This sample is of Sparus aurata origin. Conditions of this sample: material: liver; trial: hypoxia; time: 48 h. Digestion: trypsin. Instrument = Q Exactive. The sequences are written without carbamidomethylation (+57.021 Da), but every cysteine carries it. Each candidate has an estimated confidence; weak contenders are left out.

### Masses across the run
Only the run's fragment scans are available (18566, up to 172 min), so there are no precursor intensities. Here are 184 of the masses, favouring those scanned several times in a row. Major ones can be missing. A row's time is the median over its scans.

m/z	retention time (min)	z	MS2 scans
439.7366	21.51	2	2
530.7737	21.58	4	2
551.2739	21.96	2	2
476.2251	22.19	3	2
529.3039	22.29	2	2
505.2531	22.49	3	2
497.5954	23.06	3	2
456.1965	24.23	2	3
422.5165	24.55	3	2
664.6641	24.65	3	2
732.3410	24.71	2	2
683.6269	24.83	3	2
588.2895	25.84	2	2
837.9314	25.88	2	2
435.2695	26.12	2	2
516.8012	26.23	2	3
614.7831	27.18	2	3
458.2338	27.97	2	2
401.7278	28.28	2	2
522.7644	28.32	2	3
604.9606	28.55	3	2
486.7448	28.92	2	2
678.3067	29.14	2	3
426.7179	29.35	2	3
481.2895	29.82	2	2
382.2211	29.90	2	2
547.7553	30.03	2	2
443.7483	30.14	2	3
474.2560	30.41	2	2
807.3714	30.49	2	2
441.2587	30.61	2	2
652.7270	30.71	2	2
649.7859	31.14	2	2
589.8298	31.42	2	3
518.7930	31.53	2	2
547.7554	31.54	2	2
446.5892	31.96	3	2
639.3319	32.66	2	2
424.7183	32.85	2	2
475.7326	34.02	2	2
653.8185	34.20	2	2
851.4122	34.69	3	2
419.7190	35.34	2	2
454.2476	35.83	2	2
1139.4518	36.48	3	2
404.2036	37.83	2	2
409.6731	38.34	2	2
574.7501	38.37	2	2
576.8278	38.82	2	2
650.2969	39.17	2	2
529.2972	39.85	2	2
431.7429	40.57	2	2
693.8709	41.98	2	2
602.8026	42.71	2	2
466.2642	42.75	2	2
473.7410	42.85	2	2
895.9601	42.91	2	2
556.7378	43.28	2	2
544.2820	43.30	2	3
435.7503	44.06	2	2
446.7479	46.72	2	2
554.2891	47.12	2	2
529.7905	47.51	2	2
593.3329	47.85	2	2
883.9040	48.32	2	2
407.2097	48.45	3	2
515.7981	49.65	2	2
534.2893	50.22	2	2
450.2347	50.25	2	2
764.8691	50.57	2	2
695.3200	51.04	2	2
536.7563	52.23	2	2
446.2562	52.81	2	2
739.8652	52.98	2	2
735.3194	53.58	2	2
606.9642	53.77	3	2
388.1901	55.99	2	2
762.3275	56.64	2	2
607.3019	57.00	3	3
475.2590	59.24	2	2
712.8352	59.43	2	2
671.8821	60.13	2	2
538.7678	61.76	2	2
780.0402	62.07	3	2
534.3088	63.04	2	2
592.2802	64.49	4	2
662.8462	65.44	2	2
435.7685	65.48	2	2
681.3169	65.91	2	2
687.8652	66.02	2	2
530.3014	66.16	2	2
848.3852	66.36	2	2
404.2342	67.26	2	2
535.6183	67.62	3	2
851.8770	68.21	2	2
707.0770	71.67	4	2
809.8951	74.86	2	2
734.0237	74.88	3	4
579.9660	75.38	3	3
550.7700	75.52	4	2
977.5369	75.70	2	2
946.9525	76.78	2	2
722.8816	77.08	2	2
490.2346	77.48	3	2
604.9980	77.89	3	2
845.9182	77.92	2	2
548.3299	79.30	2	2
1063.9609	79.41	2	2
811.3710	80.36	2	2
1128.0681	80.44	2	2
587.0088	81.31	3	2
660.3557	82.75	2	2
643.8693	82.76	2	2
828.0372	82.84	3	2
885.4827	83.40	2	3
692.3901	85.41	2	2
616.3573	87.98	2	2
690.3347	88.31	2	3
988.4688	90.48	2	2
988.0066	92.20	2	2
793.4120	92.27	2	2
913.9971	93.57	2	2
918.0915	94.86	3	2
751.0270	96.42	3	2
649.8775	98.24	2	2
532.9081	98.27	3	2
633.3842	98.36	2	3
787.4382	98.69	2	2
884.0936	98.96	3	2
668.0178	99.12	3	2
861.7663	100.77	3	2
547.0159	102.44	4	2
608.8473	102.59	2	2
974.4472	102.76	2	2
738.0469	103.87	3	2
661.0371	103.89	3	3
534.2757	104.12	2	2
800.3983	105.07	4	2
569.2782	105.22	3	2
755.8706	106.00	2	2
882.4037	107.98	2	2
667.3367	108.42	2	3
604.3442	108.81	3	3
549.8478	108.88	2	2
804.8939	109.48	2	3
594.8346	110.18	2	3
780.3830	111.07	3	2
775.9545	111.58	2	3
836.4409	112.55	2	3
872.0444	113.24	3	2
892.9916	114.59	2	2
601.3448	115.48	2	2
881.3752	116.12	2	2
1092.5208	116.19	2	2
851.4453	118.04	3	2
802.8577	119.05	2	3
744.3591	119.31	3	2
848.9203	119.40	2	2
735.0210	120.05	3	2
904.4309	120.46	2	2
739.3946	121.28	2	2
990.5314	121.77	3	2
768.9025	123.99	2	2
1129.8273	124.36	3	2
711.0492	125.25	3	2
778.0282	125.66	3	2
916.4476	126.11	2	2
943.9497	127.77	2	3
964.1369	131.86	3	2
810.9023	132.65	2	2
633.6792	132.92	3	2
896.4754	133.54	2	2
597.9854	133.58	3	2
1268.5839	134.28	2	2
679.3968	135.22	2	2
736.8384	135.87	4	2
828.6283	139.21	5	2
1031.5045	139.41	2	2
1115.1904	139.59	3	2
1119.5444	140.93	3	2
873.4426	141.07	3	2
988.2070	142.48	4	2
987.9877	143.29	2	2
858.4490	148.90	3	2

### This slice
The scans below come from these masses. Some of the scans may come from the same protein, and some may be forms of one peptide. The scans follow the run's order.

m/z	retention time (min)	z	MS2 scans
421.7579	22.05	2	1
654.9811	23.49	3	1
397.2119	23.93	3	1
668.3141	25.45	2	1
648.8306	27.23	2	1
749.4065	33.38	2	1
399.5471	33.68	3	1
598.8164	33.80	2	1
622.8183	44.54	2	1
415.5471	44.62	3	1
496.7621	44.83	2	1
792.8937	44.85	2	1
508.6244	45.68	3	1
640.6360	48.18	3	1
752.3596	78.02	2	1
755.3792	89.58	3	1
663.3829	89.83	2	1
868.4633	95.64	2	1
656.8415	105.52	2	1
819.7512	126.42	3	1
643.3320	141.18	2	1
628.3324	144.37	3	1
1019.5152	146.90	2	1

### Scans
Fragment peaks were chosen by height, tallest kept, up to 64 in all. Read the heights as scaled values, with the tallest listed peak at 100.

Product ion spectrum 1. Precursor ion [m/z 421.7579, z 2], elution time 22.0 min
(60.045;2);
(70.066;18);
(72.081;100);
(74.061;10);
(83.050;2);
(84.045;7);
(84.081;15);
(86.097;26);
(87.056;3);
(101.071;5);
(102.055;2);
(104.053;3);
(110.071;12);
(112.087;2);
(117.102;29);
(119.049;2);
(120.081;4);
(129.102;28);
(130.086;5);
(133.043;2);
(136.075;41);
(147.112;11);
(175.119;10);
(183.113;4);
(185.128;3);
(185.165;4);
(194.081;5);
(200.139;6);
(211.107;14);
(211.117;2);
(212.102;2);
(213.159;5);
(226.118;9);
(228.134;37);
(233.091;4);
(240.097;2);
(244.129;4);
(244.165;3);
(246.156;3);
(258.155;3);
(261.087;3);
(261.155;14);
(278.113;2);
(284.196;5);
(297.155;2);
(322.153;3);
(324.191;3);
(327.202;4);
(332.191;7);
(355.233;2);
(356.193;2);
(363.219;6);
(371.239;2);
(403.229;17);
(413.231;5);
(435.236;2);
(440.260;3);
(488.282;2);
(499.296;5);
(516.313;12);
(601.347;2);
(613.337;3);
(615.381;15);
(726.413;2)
What each peak is: 72.081 immonium V | 84.045 immonium Q-NH3 | 84.081 immonium K-NH3 | 86.097 immonium L/I | 87.056 immonium N | 101.071 immonium Q | 129.102 y1-H2O | 130.086 y1-NH3 | 147.112 y1 | 185.128 int IA | 185.165 int VI-CO | 200.139 a2 | 211.107 b2-NH3 | 213.159 int VI | 228.134 b2 | 244.129 y2-NH3 | 261.155 y2 | 284.196 int VIA | 327.202 b3 | 332.191 y3 | 355.233 int VIAA | 403.229 y4 | 516.313 y5 | 615.381 y6 | 726.413 y7-NH3
Top candidate: VQVIAANK (probable)

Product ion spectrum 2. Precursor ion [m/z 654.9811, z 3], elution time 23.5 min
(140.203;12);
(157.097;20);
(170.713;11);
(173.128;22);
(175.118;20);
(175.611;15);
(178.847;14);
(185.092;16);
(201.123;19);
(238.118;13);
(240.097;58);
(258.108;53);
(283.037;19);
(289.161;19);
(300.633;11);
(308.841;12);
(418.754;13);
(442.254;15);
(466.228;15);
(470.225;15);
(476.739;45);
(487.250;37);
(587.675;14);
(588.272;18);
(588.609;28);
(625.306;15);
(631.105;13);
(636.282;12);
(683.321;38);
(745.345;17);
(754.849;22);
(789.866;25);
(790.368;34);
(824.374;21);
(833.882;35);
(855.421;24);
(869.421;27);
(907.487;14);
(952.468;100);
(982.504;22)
What each peak is: 173.128 a2 | 175.118 y1 | 201.123 b2 | 289.161 y2 | 588.272 y16 3+ | 588.609 y16 3+ isotope | 683.321 y5 | 745.345 y13-H2O 2+ | 789.866 y14 2+ | 790.368 y14 2+ isotope | 824.374 y15-H2O 2+ | 869.421 y7 | 982.504 y8
Top candidate: LSPSASGDHELSVHQENR (probable)

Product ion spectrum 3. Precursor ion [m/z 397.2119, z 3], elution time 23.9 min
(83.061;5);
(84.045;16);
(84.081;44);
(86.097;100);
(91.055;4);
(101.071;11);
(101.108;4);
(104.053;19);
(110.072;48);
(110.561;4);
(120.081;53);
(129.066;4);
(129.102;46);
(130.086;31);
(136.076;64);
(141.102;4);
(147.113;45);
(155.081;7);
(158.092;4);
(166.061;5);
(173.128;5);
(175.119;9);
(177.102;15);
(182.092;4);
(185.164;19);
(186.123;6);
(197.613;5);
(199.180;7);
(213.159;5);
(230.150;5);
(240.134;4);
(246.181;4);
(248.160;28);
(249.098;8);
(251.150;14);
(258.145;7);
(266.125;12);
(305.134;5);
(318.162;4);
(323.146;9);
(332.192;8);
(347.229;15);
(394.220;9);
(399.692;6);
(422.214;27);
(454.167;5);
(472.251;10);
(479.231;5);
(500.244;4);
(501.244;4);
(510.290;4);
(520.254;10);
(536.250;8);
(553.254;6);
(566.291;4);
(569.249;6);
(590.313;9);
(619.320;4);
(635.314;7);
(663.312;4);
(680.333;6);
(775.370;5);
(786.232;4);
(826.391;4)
What each peak is: 84.081 immonium K-NH3 | 86.097 immonium L/I | 101.108 immonium K | 110.072 immonium H | 129.102 y1-H2O | 130.086 y1-NH3 | 136.076 immonium Y | 147.113 y1 | 199.180 a2 | 230.150 y2-H2O | 248.160 y2 | 251.150 int LH | 347.229 y3 | 454.167 int HSDN | 510.290 y4 | 566.291 b5 | 663.312 b6-NH3 | 680.333 b6 | 826.391 y7
Top candidate: LLHSDNYVTK (secure)

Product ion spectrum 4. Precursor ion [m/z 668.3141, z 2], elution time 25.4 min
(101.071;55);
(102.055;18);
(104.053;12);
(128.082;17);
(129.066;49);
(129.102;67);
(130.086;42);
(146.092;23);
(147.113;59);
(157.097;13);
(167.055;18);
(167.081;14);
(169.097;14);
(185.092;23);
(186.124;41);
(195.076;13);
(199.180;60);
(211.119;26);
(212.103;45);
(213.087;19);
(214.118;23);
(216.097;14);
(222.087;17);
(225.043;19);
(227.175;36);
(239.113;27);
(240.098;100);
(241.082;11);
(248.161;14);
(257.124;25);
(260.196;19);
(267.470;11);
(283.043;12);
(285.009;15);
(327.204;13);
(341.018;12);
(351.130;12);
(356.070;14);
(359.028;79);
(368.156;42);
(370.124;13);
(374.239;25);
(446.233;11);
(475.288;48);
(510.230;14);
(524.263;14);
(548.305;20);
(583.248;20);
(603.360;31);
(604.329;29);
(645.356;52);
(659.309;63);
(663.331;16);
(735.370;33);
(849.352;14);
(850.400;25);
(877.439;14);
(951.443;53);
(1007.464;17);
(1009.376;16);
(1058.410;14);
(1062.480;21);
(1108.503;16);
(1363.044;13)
What each peak is: 101.071 a1 | 102.055 immonium E | 104.053 immonium M | 129.102 y1-H2O | 130.086 y1-NH3 | 147.113 y1 | 216.097 int TN | 239.113 b2-H2O | 240.098 b2-NH3 | 257.124 b2 | 260.196 y2 | 368.156 b3-NH3 | 374.239 y3 | 475.288 y4 | 583.248 b5-H2O | 604.329 y5 | 659.309 prec-H2O 2+ | 735.370 y6 | 850.400 y7 | 951.443 y8 | 1058.410 b9-H2O | 1062.480 y9-NH3
Top candidate: QQQTDMETNIK (secure)

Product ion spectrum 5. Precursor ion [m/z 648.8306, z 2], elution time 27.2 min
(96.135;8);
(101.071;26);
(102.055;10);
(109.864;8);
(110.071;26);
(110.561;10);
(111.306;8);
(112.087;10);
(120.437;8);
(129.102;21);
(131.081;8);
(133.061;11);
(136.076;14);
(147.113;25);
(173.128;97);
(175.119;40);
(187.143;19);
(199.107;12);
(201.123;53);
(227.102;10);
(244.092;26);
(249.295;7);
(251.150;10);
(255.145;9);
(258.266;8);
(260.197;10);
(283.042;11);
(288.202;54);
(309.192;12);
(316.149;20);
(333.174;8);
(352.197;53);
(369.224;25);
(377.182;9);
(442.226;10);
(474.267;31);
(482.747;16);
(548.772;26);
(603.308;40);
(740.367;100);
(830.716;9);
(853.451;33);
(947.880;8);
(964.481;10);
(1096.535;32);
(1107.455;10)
What each peak is: 101.071 immonium Q | 102.055 immonium E | 110.071 immonium H | 112.087 immonium R-NH3 | 173.128 a2 | 175.119 y1 | 201.123 b2 | 244.092 int DQ | 251.150 int LH | 288.202 y2 | 316.149 b3 | 474.267 y4 | 482.747 y8-NH3 2+ | 548.772 y9 2+ | 603.308 y5 | 740.367 y6 | 853.451 y7 | 964.481 y8-NH3 | 1096.535 y9
Top candidate: TVDQLHEGEIR (secure)

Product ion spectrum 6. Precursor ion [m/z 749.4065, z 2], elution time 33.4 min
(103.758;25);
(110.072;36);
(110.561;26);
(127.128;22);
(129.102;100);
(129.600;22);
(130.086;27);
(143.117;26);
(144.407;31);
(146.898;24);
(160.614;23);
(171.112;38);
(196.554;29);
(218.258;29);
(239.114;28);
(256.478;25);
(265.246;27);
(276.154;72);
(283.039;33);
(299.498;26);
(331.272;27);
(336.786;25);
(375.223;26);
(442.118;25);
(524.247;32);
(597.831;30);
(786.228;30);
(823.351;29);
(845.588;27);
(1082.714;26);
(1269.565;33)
What each peak is: 110.072 immonium H | 143.117 a2 | 171.112 b2 | 276.154 y2 | 375.223 y3 | 524.247 b5
Top candidate: AVTHDFKPNIVKE (probable)

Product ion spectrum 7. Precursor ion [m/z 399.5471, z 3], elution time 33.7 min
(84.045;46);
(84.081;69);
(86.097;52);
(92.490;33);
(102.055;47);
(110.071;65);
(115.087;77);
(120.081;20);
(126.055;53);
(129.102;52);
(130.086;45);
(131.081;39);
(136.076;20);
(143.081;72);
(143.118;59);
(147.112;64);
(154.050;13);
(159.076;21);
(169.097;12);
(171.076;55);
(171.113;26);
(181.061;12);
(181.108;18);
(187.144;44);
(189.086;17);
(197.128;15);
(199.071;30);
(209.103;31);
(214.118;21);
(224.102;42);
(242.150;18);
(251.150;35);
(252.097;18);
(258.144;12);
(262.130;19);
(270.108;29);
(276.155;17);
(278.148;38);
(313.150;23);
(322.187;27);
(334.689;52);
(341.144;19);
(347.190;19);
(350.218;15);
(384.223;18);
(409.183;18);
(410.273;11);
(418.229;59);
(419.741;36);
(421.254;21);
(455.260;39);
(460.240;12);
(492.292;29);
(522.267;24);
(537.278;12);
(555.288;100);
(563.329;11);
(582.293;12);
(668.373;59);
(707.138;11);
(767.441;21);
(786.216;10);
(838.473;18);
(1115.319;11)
What each peak is: 84.045 immonium E-H2O | 84.081 immonium K-NH3 | 86.097 immonium L/I | 102.055 a1 | 110.071 immonium H | 115.087 int AA-CO | 129.102 y1-H2O | 130.086 y1-NH3 | 131.081 int SA-CO | 143.081 int AA | 143.118 int AV-CO | 147.112 y1 | 159.076 int SA | 171.113 int AV | 181.108 int HA-CO | 189.086 a2 | 199.071 b2-H2O | 209.103 int HA | 214.118 int AAA | 242.150 int AAV | 251.150 int LH | 258.144 y2-H2O | 270.108 b3-H2O | 276.155 y2 | 278.148 y5 2+ | 322.187 int LHA | 334.689 y6 2+ | 341.144 b4-H2O | 347.190 y3 | 350.218 int VLH | 384.223 y7 2+ | 409.183 int HAAE | 418.229 y4 | 419.741 y8 2+ | 421.254 int AVLH | 455.260 y9 2+ | 537.278 y5-H2O | 555.288 y5 | 668.373 y6 | 767.441 y7 | 838.473 y8
Top candidate: ESAAAVLHAAEK (secure)

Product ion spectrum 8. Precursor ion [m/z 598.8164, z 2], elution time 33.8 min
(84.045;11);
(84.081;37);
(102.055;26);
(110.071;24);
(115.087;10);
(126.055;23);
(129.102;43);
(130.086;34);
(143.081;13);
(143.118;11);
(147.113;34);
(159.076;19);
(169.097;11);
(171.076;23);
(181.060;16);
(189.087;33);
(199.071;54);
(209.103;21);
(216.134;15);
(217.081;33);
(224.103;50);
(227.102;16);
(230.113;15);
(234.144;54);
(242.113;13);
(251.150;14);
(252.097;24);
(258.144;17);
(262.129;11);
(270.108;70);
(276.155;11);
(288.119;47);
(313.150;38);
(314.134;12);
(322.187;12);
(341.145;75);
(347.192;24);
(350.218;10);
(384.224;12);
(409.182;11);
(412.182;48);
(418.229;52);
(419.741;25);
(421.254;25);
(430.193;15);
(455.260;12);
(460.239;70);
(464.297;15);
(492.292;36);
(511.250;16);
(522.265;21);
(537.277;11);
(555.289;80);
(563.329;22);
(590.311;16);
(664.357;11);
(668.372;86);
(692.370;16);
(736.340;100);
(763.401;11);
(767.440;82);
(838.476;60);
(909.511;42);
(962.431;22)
Same neutral mass as scan 7, in a different charge state and at about the same time. Recurring here: scan 7's y4, y5, y6, y7, y7 2+, y8, y8 2+ and y9 2+.
What each peak is: 84.045 immonium E-H2O | 84.081 immonium K-NH3 | 102.055 a1 | 110.071 immonium H | 115.087 int AA-CO | 129.102 y1-H2O | 130.086 y1-NH3 | 143.081 int AA | 147.113 y1 | 159.076 int SA | 189.087 a2 | 199.071 b2-H2O | 209.103 int HA | 217.081 b2 | 230.113 int SAA | 251.150 int LH | 258.144 y2-H2O | 270.108 b3-H2O | 276.155 y2 | 288.119 b3 | 322.187 int LHA | 341.145 b4-H2O | 347.192 y3 | 350.218 int VLH | 384.224 y7 2+ | 409.182 int HAAE | 412.182 b5-H2O | 418.229 y4 | 419.741 y8 2+ | 421.254 int AVLH | 430.193 b5 | 455.260 y9 2+ | 511.250 b6-H2O | 537.277 y5-H2O | 555.289 y5 | 668.372 y6 | 767.440 y7 | 838.476 y8 | 909.511 y9
Top candidate: ESAAAVLHAAEK (secure)

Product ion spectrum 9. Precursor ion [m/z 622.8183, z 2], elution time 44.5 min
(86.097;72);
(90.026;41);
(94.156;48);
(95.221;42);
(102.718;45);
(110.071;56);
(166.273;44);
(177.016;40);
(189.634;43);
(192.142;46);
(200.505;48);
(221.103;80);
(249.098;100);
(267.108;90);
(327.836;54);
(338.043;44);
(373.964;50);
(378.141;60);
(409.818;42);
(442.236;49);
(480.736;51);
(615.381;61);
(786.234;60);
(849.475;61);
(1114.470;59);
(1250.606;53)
What each peak is: 86.097 immonium L/I | 110.071 immonium H | 249.098 b2-H2O | 267.108 b2 | 378.141 b3-H2O | 615.381 y5 | 849.475 y7
Top candidate: EHEAYVEVLR (probable)

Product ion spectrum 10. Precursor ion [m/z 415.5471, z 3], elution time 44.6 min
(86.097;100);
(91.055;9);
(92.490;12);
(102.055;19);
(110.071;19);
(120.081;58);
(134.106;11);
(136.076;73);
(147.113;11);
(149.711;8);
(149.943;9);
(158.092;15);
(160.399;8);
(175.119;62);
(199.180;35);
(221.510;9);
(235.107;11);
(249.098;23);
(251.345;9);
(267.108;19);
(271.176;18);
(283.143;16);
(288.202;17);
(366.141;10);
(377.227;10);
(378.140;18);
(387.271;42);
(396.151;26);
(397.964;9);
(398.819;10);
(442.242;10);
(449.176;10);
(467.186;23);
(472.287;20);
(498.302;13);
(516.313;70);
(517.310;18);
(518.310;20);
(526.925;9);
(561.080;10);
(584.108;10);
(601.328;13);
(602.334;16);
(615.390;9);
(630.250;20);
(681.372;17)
What each peak is: 86.097 immonium L/I | 102.055 a1 | 110.071 immonium H | 136.076 immonium Y | 158.092 y1-NH3 | 175.119 y1 | 235.107 int AY | 249.098 b2-H2O | 267.108 b2 | 271.176 y2-NH3 | 288.202 y2 | 378.140 b3-H2O | 387.271 y3 | 396.151 b3 | 449.176 b4-H2O | 467.186 b4 | 498.302 y4-H2O | 516.313 y4 | 630.250 b5
Top candidate: EHEAYVEVLR (secure)

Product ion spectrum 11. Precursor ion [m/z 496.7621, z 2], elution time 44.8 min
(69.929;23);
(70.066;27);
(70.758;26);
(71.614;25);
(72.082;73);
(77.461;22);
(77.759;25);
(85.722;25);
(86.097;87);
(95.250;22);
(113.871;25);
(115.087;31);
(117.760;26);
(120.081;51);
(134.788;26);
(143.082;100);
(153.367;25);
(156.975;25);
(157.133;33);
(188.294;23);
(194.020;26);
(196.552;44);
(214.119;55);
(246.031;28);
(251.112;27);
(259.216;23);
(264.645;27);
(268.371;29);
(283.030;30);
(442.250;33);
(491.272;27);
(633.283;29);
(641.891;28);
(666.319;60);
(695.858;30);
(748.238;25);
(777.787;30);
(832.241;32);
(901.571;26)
What each peak is: 86.097 immonium L/I | 115.087 a2 | 120.081 immonium F | 143.082 b2 | 214.119 b3 | 666.319 y6
Top candidate: AAALGSEFAR (probable)

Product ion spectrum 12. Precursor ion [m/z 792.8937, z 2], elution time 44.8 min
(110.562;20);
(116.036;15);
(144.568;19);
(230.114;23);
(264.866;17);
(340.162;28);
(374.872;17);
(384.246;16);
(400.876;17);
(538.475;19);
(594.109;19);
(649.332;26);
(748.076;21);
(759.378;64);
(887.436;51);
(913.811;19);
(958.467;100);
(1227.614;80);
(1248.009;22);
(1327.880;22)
What each peak is: no assignments
Top candidate: none found

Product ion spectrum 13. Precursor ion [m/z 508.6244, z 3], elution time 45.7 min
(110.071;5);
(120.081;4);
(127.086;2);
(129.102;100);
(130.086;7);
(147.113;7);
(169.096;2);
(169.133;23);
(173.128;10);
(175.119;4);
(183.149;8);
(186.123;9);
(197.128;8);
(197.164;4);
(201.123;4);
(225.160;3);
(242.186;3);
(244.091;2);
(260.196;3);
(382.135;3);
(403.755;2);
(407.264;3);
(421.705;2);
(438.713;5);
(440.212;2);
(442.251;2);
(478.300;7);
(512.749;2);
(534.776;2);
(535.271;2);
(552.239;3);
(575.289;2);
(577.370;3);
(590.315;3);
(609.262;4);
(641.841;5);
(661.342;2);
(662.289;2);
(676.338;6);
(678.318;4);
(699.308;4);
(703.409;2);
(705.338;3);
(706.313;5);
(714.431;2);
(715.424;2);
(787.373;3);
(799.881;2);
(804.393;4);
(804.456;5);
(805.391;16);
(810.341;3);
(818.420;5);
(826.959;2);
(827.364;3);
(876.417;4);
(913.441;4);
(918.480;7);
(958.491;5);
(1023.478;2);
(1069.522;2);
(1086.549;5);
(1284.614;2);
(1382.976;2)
What each peak is: 110.071 immonium H | 120.081 immonium F | 129.102 y1-H2O | 130.086 y1-NH3 | 147.113 y1 | 225.160 b2-NH3 | 242.186 b2 | 260.196 y2 | 407.264 y3 | 478.300 y4 | 534.776 y9-H2O 2+ | 535.271 y9-NH3 2+ | 577.370 y5 | 641.841 y11 2+ | 714.431 y6 | 958.491 y8 | 1069.522 y9-NH3 | 1086.549 y9
Top candidate: LKPVQDEHVAFIK (secure)

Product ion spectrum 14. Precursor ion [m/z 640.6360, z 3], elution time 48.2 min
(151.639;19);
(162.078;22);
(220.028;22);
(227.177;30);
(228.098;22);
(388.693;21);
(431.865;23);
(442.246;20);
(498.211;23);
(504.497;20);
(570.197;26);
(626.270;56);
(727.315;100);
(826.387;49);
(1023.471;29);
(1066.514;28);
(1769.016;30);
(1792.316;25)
What each peak is: 498.211 y3 | 626.270 y4 | 727.315 y5 | 826.387 y6 | 1023.471 b9
Top candidate: EYRDLTTSGAVTQCYR (probable)

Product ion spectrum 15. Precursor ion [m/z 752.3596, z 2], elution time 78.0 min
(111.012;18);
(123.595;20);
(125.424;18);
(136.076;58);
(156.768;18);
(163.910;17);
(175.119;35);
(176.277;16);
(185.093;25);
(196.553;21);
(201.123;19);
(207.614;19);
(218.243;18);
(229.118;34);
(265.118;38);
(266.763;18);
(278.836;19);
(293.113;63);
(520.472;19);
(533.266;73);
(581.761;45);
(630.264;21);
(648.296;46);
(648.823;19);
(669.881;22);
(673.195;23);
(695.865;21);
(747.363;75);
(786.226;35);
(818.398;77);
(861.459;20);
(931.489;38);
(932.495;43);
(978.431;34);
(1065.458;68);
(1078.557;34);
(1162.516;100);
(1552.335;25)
What each peak is: 175.119 y1 | 185.093 int PS | 201.123 a2 | 229.118 b2 | 533.266 y5 | 581.761 y11 2+ | 648.296 y6 | 747.363 y7 | 818.398 y8 | 978.431 y9 | 1065.458 y10 | 1162.516 y11
Top candidate: LDLPSCAVDAASER (secure)

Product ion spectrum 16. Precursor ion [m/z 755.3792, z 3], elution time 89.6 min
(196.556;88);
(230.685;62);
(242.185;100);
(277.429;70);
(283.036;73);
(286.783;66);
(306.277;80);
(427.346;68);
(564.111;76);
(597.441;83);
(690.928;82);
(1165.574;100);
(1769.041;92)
What each peak is: 242.185 b2 | 1165.574 y10
Top candidate: KLDLPSCAVDAASERDFELK (uncertain)

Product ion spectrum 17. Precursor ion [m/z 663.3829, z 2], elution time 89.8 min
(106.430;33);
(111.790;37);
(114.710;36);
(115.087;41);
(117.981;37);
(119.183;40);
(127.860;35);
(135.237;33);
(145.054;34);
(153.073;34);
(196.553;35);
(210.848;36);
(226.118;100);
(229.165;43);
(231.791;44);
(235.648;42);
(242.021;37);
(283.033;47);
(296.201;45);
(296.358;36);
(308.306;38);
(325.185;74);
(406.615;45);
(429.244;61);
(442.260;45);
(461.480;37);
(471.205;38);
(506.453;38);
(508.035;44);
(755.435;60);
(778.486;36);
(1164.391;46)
What each peak is: 226.118 b2 | 325.185 b3 | 429.244 y5 | 755.435 y9
Top candidate: PQVVFVLGGPGAGK (outside chance)

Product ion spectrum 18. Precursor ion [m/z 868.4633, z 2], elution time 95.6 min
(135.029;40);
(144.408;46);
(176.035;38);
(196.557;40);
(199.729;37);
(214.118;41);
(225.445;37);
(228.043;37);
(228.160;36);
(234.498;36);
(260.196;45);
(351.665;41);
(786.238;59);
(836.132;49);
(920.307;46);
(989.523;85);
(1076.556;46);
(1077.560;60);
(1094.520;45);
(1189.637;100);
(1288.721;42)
What each peak is: 214.118 b3 | 260.196 y2 | 989.523 y9 | 1076.556 y10 | 1077.560 y10 isotope | 1189.637 y11
Top candidate: AAASFVLSNESNTALLK (probable)

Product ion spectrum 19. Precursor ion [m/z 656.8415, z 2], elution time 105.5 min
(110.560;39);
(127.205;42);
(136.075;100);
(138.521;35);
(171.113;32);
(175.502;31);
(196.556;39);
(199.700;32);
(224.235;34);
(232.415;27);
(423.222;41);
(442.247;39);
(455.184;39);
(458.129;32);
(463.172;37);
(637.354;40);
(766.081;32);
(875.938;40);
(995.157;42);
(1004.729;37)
What each peak is: 136.075 immonium Y | 171.113 b2 | 423.222 y3 | 637.354 y5
Top candidate: LGYDNITIFEK (probable)

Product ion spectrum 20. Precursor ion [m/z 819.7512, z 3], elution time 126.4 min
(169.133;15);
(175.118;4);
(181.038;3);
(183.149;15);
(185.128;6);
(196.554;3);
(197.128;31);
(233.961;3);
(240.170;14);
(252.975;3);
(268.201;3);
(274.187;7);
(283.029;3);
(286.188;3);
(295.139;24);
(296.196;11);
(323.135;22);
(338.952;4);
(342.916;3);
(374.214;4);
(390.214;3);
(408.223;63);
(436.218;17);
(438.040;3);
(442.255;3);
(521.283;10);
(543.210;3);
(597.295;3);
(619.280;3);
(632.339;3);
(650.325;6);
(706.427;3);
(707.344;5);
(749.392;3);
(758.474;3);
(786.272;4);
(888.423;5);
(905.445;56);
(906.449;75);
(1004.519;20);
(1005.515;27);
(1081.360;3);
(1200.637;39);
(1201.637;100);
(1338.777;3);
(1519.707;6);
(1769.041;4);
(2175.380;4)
What each peak is: no assignments
Top candidate: none found

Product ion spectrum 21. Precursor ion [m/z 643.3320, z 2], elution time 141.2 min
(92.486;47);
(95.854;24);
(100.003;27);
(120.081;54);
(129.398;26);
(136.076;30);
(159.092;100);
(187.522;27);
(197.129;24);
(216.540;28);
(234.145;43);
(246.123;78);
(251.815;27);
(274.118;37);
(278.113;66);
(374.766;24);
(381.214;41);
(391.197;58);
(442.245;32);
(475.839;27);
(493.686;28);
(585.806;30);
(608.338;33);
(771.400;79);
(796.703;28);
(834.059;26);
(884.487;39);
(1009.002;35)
What each peak is: 136.076 immonium Y | 159.092 immonium W | 246.123 a2 | 274.118 b2 | 391.197 int VYQ | 884.487 y7
Top candidate: WSQAIYVYQK (uncertain)

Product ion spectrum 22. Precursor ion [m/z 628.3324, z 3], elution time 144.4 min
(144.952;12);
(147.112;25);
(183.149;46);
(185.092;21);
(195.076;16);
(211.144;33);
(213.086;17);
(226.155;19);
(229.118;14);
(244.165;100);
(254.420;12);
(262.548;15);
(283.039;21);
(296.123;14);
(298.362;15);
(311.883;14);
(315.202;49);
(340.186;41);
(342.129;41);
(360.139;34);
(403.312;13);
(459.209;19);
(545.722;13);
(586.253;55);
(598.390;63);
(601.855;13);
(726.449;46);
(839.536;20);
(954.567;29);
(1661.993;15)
What each peak is: 147.112 y1 | 183.149 int PL-CO | 211.144 int PL | 213.086 b2-H2O | 226.155 y2-H2O | 229.118 int EV | 244.165 y2 | 315.202 y3 | 340.186 int PLE | 342.129 b3-H2O | 360.139 b3 | 459.209 b4 | 586.253 int PLEMD | 598.390 y6 | 726.449 y7 | 839.536 y8 | 954.567 y9
Top candidate: ETEVPLEMDIQGLLAPK (secure)

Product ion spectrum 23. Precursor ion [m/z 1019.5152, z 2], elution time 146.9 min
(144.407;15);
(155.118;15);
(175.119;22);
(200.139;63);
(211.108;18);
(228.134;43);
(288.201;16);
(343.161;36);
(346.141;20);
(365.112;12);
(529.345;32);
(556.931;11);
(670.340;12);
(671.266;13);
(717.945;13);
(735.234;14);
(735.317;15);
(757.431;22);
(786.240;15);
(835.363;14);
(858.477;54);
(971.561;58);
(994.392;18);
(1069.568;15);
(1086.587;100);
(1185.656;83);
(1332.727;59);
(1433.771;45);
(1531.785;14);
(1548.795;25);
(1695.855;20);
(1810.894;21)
What each peak is: 175.119 y1 | 200.139 a2 | 211.108 b2-NH3 | 228.134 b2 | 288.201 y2 | 343.161 b3 | 529.345 y4 | 757.431 y6 | 835.363 b7-H2O | 858.477 y7 | 971.561 y8 | 1069.568 y9-NH3 | 1086.587 y9 | 1185.656 y10 | 1332.727 y11 | 1433.771 y12 | 1531.785 y13-NH3 | 1548.795 y13 | 1695.855 y14 | 1810.894 y15
Top candidate: NLDFDTFVDLTNNLQLR (secure)

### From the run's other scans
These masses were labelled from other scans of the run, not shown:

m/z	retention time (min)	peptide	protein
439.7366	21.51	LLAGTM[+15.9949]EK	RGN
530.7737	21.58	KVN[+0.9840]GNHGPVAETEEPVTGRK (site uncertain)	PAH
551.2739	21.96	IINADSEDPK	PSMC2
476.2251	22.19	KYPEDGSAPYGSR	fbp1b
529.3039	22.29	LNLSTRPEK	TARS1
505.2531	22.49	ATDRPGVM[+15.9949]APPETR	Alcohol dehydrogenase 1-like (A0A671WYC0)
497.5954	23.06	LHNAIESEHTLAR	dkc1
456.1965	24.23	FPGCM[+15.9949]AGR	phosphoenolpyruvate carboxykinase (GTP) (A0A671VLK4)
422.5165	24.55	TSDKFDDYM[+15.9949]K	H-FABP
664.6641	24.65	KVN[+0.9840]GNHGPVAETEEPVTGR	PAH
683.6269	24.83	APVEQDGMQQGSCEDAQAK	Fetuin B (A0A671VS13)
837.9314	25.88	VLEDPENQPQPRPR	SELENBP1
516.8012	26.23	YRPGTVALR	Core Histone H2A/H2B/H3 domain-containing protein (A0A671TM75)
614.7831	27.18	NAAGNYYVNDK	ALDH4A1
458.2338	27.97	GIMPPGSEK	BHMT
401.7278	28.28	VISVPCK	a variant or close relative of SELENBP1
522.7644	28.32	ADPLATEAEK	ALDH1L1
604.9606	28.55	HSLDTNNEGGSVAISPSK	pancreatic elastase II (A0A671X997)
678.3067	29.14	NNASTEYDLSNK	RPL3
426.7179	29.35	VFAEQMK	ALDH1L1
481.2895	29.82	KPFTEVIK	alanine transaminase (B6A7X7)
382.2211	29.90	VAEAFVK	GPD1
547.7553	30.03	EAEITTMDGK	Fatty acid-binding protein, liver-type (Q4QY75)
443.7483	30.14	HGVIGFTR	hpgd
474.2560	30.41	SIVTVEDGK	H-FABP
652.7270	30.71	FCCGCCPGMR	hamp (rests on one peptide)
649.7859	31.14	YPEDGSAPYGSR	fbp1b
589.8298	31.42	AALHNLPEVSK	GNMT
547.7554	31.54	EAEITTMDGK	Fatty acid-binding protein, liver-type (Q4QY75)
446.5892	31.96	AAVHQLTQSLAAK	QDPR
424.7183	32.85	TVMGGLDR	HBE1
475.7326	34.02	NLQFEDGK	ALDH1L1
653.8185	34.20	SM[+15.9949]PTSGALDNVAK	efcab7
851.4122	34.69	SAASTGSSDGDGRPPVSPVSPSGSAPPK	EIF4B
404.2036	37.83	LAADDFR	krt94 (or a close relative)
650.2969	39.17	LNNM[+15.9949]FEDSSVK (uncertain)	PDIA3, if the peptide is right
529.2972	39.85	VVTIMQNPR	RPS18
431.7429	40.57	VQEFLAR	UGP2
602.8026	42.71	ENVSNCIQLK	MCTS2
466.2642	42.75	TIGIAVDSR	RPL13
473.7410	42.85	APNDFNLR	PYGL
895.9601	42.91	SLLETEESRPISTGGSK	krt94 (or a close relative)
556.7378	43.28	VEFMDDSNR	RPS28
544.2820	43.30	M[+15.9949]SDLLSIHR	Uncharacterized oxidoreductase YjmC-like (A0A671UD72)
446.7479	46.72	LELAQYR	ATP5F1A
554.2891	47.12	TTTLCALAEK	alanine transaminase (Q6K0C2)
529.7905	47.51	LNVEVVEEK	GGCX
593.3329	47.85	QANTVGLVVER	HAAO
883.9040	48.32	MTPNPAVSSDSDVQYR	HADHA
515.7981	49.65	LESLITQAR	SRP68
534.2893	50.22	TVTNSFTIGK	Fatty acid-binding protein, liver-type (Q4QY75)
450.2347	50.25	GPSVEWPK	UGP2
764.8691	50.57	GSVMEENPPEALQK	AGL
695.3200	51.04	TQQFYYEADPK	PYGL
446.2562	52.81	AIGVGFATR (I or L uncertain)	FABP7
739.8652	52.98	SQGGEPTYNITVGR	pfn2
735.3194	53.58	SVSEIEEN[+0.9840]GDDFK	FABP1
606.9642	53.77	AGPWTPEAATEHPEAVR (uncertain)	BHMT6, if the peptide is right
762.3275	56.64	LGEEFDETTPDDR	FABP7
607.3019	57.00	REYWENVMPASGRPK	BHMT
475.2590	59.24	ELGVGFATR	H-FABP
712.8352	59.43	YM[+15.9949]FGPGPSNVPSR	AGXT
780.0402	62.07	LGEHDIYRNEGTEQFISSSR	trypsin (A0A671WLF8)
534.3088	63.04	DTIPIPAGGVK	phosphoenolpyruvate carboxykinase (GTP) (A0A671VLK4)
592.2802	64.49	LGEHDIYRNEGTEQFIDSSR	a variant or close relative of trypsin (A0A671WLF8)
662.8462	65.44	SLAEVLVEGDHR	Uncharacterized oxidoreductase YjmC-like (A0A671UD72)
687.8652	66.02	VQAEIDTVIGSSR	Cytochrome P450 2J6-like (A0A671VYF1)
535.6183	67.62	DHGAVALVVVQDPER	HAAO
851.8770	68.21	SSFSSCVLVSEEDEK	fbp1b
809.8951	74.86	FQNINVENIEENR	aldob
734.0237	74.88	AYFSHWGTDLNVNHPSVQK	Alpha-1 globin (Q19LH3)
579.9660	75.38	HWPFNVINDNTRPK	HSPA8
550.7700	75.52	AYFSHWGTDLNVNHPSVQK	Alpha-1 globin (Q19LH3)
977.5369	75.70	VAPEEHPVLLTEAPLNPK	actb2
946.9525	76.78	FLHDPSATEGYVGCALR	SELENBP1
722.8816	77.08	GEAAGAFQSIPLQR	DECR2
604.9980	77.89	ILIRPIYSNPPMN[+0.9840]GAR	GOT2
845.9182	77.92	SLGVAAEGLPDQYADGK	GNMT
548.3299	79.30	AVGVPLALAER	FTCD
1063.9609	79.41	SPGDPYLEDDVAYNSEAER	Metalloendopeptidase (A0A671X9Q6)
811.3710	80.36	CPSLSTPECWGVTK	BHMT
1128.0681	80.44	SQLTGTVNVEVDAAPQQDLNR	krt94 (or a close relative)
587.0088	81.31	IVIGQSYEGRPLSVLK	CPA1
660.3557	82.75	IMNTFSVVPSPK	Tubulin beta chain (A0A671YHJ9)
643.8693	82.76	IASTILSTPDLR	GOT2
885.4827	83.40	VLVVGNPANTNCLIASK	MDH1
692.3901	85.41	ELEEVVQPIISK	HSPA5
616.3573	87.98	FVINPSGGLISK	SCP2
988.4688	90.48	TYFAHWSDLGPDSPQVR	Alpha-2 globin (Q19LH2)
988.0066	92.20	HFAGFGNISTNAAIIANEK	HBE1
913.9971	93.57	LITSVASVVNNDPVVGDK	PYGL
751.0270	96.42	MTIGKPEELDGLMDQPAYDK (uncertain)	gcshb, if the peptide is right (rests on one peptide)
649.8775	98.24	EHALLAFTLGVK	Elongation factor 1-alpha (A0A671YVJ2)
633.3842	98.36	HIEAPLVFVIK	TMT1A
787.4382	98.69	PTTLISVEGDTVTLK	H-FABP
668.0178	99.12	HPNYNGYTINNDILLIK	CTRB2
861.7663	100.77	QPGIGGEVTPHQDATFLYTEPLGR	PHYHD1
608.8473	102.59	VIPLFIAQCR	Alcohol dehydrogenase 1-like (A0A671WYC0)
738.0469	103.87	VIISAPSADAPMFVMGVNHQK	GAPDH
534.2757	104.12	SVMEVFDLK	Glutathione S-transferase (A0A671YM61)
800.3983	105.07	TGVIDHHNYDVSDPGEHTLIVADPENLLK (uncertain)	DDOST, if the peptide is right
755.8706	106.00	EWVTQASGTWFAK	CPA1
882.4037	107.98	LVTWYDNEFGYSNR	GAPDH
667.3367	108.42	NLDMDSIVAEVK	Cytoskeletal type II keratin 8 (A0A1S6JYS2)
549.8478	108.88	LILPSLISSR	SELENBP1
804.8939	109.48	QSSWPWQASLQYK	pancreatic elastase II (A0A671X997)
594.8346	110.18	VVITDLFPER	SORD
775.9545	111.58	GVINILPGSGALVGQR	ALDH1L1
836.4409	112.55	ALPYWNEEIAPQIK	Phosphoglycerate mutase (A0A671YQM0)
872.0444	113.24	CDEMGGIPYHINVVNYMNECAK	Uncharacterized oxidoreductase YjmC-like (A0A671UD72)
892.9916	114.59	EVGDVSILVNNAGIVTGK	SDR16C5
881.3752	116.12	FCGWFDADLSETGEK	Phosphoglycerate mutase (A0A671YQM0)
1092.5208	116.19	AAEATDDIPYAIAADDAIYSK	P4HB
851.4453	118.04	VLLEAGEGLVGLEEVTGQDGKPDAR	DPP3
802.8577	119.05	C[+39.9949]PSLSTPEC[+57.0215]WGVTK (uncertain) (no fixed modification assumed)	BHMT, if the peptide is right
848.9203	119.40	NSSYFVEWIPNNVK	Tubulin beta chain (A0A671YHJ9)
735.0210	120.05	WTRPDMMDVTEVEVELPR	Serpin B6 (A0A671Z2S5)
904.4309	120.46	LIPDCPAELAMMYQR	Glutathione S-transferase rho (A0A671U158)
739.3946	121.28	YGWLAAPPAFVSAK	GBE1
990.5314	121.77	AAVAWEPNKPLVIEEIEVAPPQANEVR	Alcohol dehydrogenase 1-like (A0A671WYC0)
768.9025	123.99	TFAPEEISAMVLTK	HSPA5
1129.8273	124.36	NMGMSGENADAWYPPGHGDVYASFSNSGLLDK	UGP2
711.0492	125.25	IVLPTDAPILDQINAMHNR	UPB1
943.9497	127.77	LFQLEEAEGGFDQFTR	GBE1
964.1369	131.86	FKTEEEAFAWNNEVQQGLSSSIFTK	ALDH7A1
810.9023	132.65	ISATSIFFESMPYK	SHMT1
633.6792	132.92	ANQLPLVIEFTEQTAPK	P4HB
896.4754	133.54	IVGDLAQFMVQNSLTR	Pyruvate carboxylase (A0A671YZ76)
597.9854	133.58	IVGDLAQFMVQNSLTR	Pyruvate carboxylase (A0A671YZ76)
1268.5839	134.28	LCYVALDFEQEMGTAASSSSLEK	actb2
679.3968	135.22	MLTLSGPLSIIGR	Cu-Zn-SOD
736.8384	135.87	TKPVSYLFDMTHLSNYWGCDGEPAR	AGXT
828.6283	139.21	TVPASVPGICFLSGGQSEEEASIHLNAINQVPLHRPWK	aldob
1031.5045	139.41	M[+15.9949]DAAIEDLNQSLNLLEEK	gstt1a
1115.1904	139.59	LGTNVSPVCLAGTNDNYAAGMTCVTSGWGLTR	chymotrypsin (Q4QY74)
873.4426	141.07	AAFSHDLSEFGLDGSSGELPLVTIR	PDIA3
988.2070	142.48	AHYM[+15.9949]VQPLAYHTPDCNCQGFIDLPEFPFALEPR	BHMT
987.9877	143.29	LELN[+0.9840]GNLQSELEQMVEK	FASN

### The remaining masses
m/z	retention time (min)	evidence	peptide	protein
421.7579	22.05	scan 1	VQVIAANK	RPL18A
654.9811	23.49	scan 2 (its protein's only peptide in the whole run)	LSPSASGDHELSVHQENR	Uncharacterized LOC115577661 (A0A671USF7) (rests on one peptide)
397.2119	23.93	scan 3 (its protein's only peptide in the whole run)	LLHSDNYVTK	cab39l1 (rests on one peptide)
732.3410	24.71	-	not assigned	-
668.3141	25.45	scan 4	QQQTDMETNIK	Ig-like domain-containing protein (A0A671TNM7)
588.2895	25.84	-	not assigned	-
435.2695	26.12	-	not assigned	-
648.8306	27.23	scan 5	TVDQLHEGEIR	Xanthine dehydrogenase/oxidase (A0A671YSL1)
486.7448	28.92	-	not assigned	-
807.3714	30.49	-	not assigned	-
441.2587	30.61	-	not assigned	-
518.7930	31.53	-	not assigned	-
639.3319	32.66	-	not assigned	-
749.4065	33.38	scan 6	AVTHDFKPNIVKE	UPB1
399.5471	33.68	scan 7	ESAAAVLHAAEK	FTCD
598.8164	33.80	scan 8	ESAAAVLHAAEK	FTCD
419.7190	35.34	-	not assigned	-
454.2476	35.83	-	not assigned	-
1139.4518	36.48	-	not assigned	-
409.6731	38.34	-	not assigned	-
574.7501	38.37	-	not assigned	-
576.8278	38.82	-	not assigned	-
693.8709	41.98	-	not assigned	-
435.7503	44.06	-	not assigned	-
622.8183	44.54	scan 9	EHEAYVEVLR	DDAH1
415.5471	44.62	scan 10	EHEAYVEVLR	DDAH1
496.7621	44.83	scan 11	AAALGSEFAR	TTC36
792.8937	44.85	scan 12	not assigned	-
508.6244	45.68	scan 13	LKPVQDEHVAFIK	CPB1
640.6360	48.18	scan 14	EYRDLTTSGAVTQCYR	RPL18A
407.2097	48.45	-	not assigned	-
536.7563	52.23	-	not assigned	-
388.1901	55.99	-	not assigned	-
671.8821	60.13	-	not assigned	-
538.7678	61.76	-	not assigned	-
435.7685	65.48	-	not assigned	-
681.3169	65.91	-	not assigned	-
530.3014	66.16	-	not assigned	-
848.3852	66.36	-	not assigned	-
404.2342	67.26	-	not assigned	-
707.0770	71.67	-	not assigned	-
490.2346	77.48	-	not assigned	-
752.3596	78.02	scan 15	LDLPSCAVDAASER	UPB1
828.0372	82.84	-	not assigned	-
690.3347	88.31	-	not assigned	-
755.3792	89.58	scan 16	KLDLPSCAVDAASERDFELK (uncertain)	UPB1, if the peptide is right
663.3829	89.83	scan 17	PQVVFVLGGPGAGK (only a guess)	CMPK1, if the peptide is right
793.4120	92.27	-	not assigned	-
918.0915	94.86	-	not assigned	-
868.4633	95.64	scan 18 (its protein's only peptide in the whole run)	AAASFVLSNESNTALLK	IPO5 (rests on one peptide)
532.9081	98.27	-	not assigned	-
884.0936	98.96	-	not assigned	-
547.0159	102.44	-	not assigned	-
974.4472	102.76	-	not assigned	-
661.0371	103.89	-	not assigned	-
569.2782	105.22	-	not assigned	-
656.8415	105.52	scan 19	LGYDNITIFEK	DPYD
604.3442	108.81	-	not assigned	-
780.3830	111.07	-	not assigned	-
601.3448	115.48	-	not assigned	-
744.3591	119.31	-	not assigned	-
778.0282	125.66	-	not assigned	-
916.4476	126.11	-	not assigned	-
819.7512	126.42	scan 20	not assigned	-
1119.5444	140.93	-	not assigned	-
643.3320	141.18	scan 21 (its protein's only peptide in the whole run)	WSQAIYVYQK (uncertain)	TTC39B, if the peptide is right (rests on one peptide)
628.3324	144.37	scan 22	ETEVPLEMDIQGLLAPK	a variant or close relative of Cytochrome P450 3A (A0A671TVE8)
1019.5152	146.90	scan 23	NLDFDTFVDLTNNLQLR	Carboxylesterase type B domain-containing protein (A0A671U713)
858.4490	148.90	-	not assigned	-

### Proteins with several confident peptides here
- Scans 1 and 14: 2 peptides of 60S ribosomal protein L18a (RPL18A, A0A671WMB1). These scans cover residues 96-111 and 129-136 of its 176 residues.
- Scans 6 and 15: 2 peptides of Beta-ureidopropionase (UPB1, A0A671XIF1). These scans cover residues 37-50 and 371-383 of its 383 residues. Scan 16 may belong here too.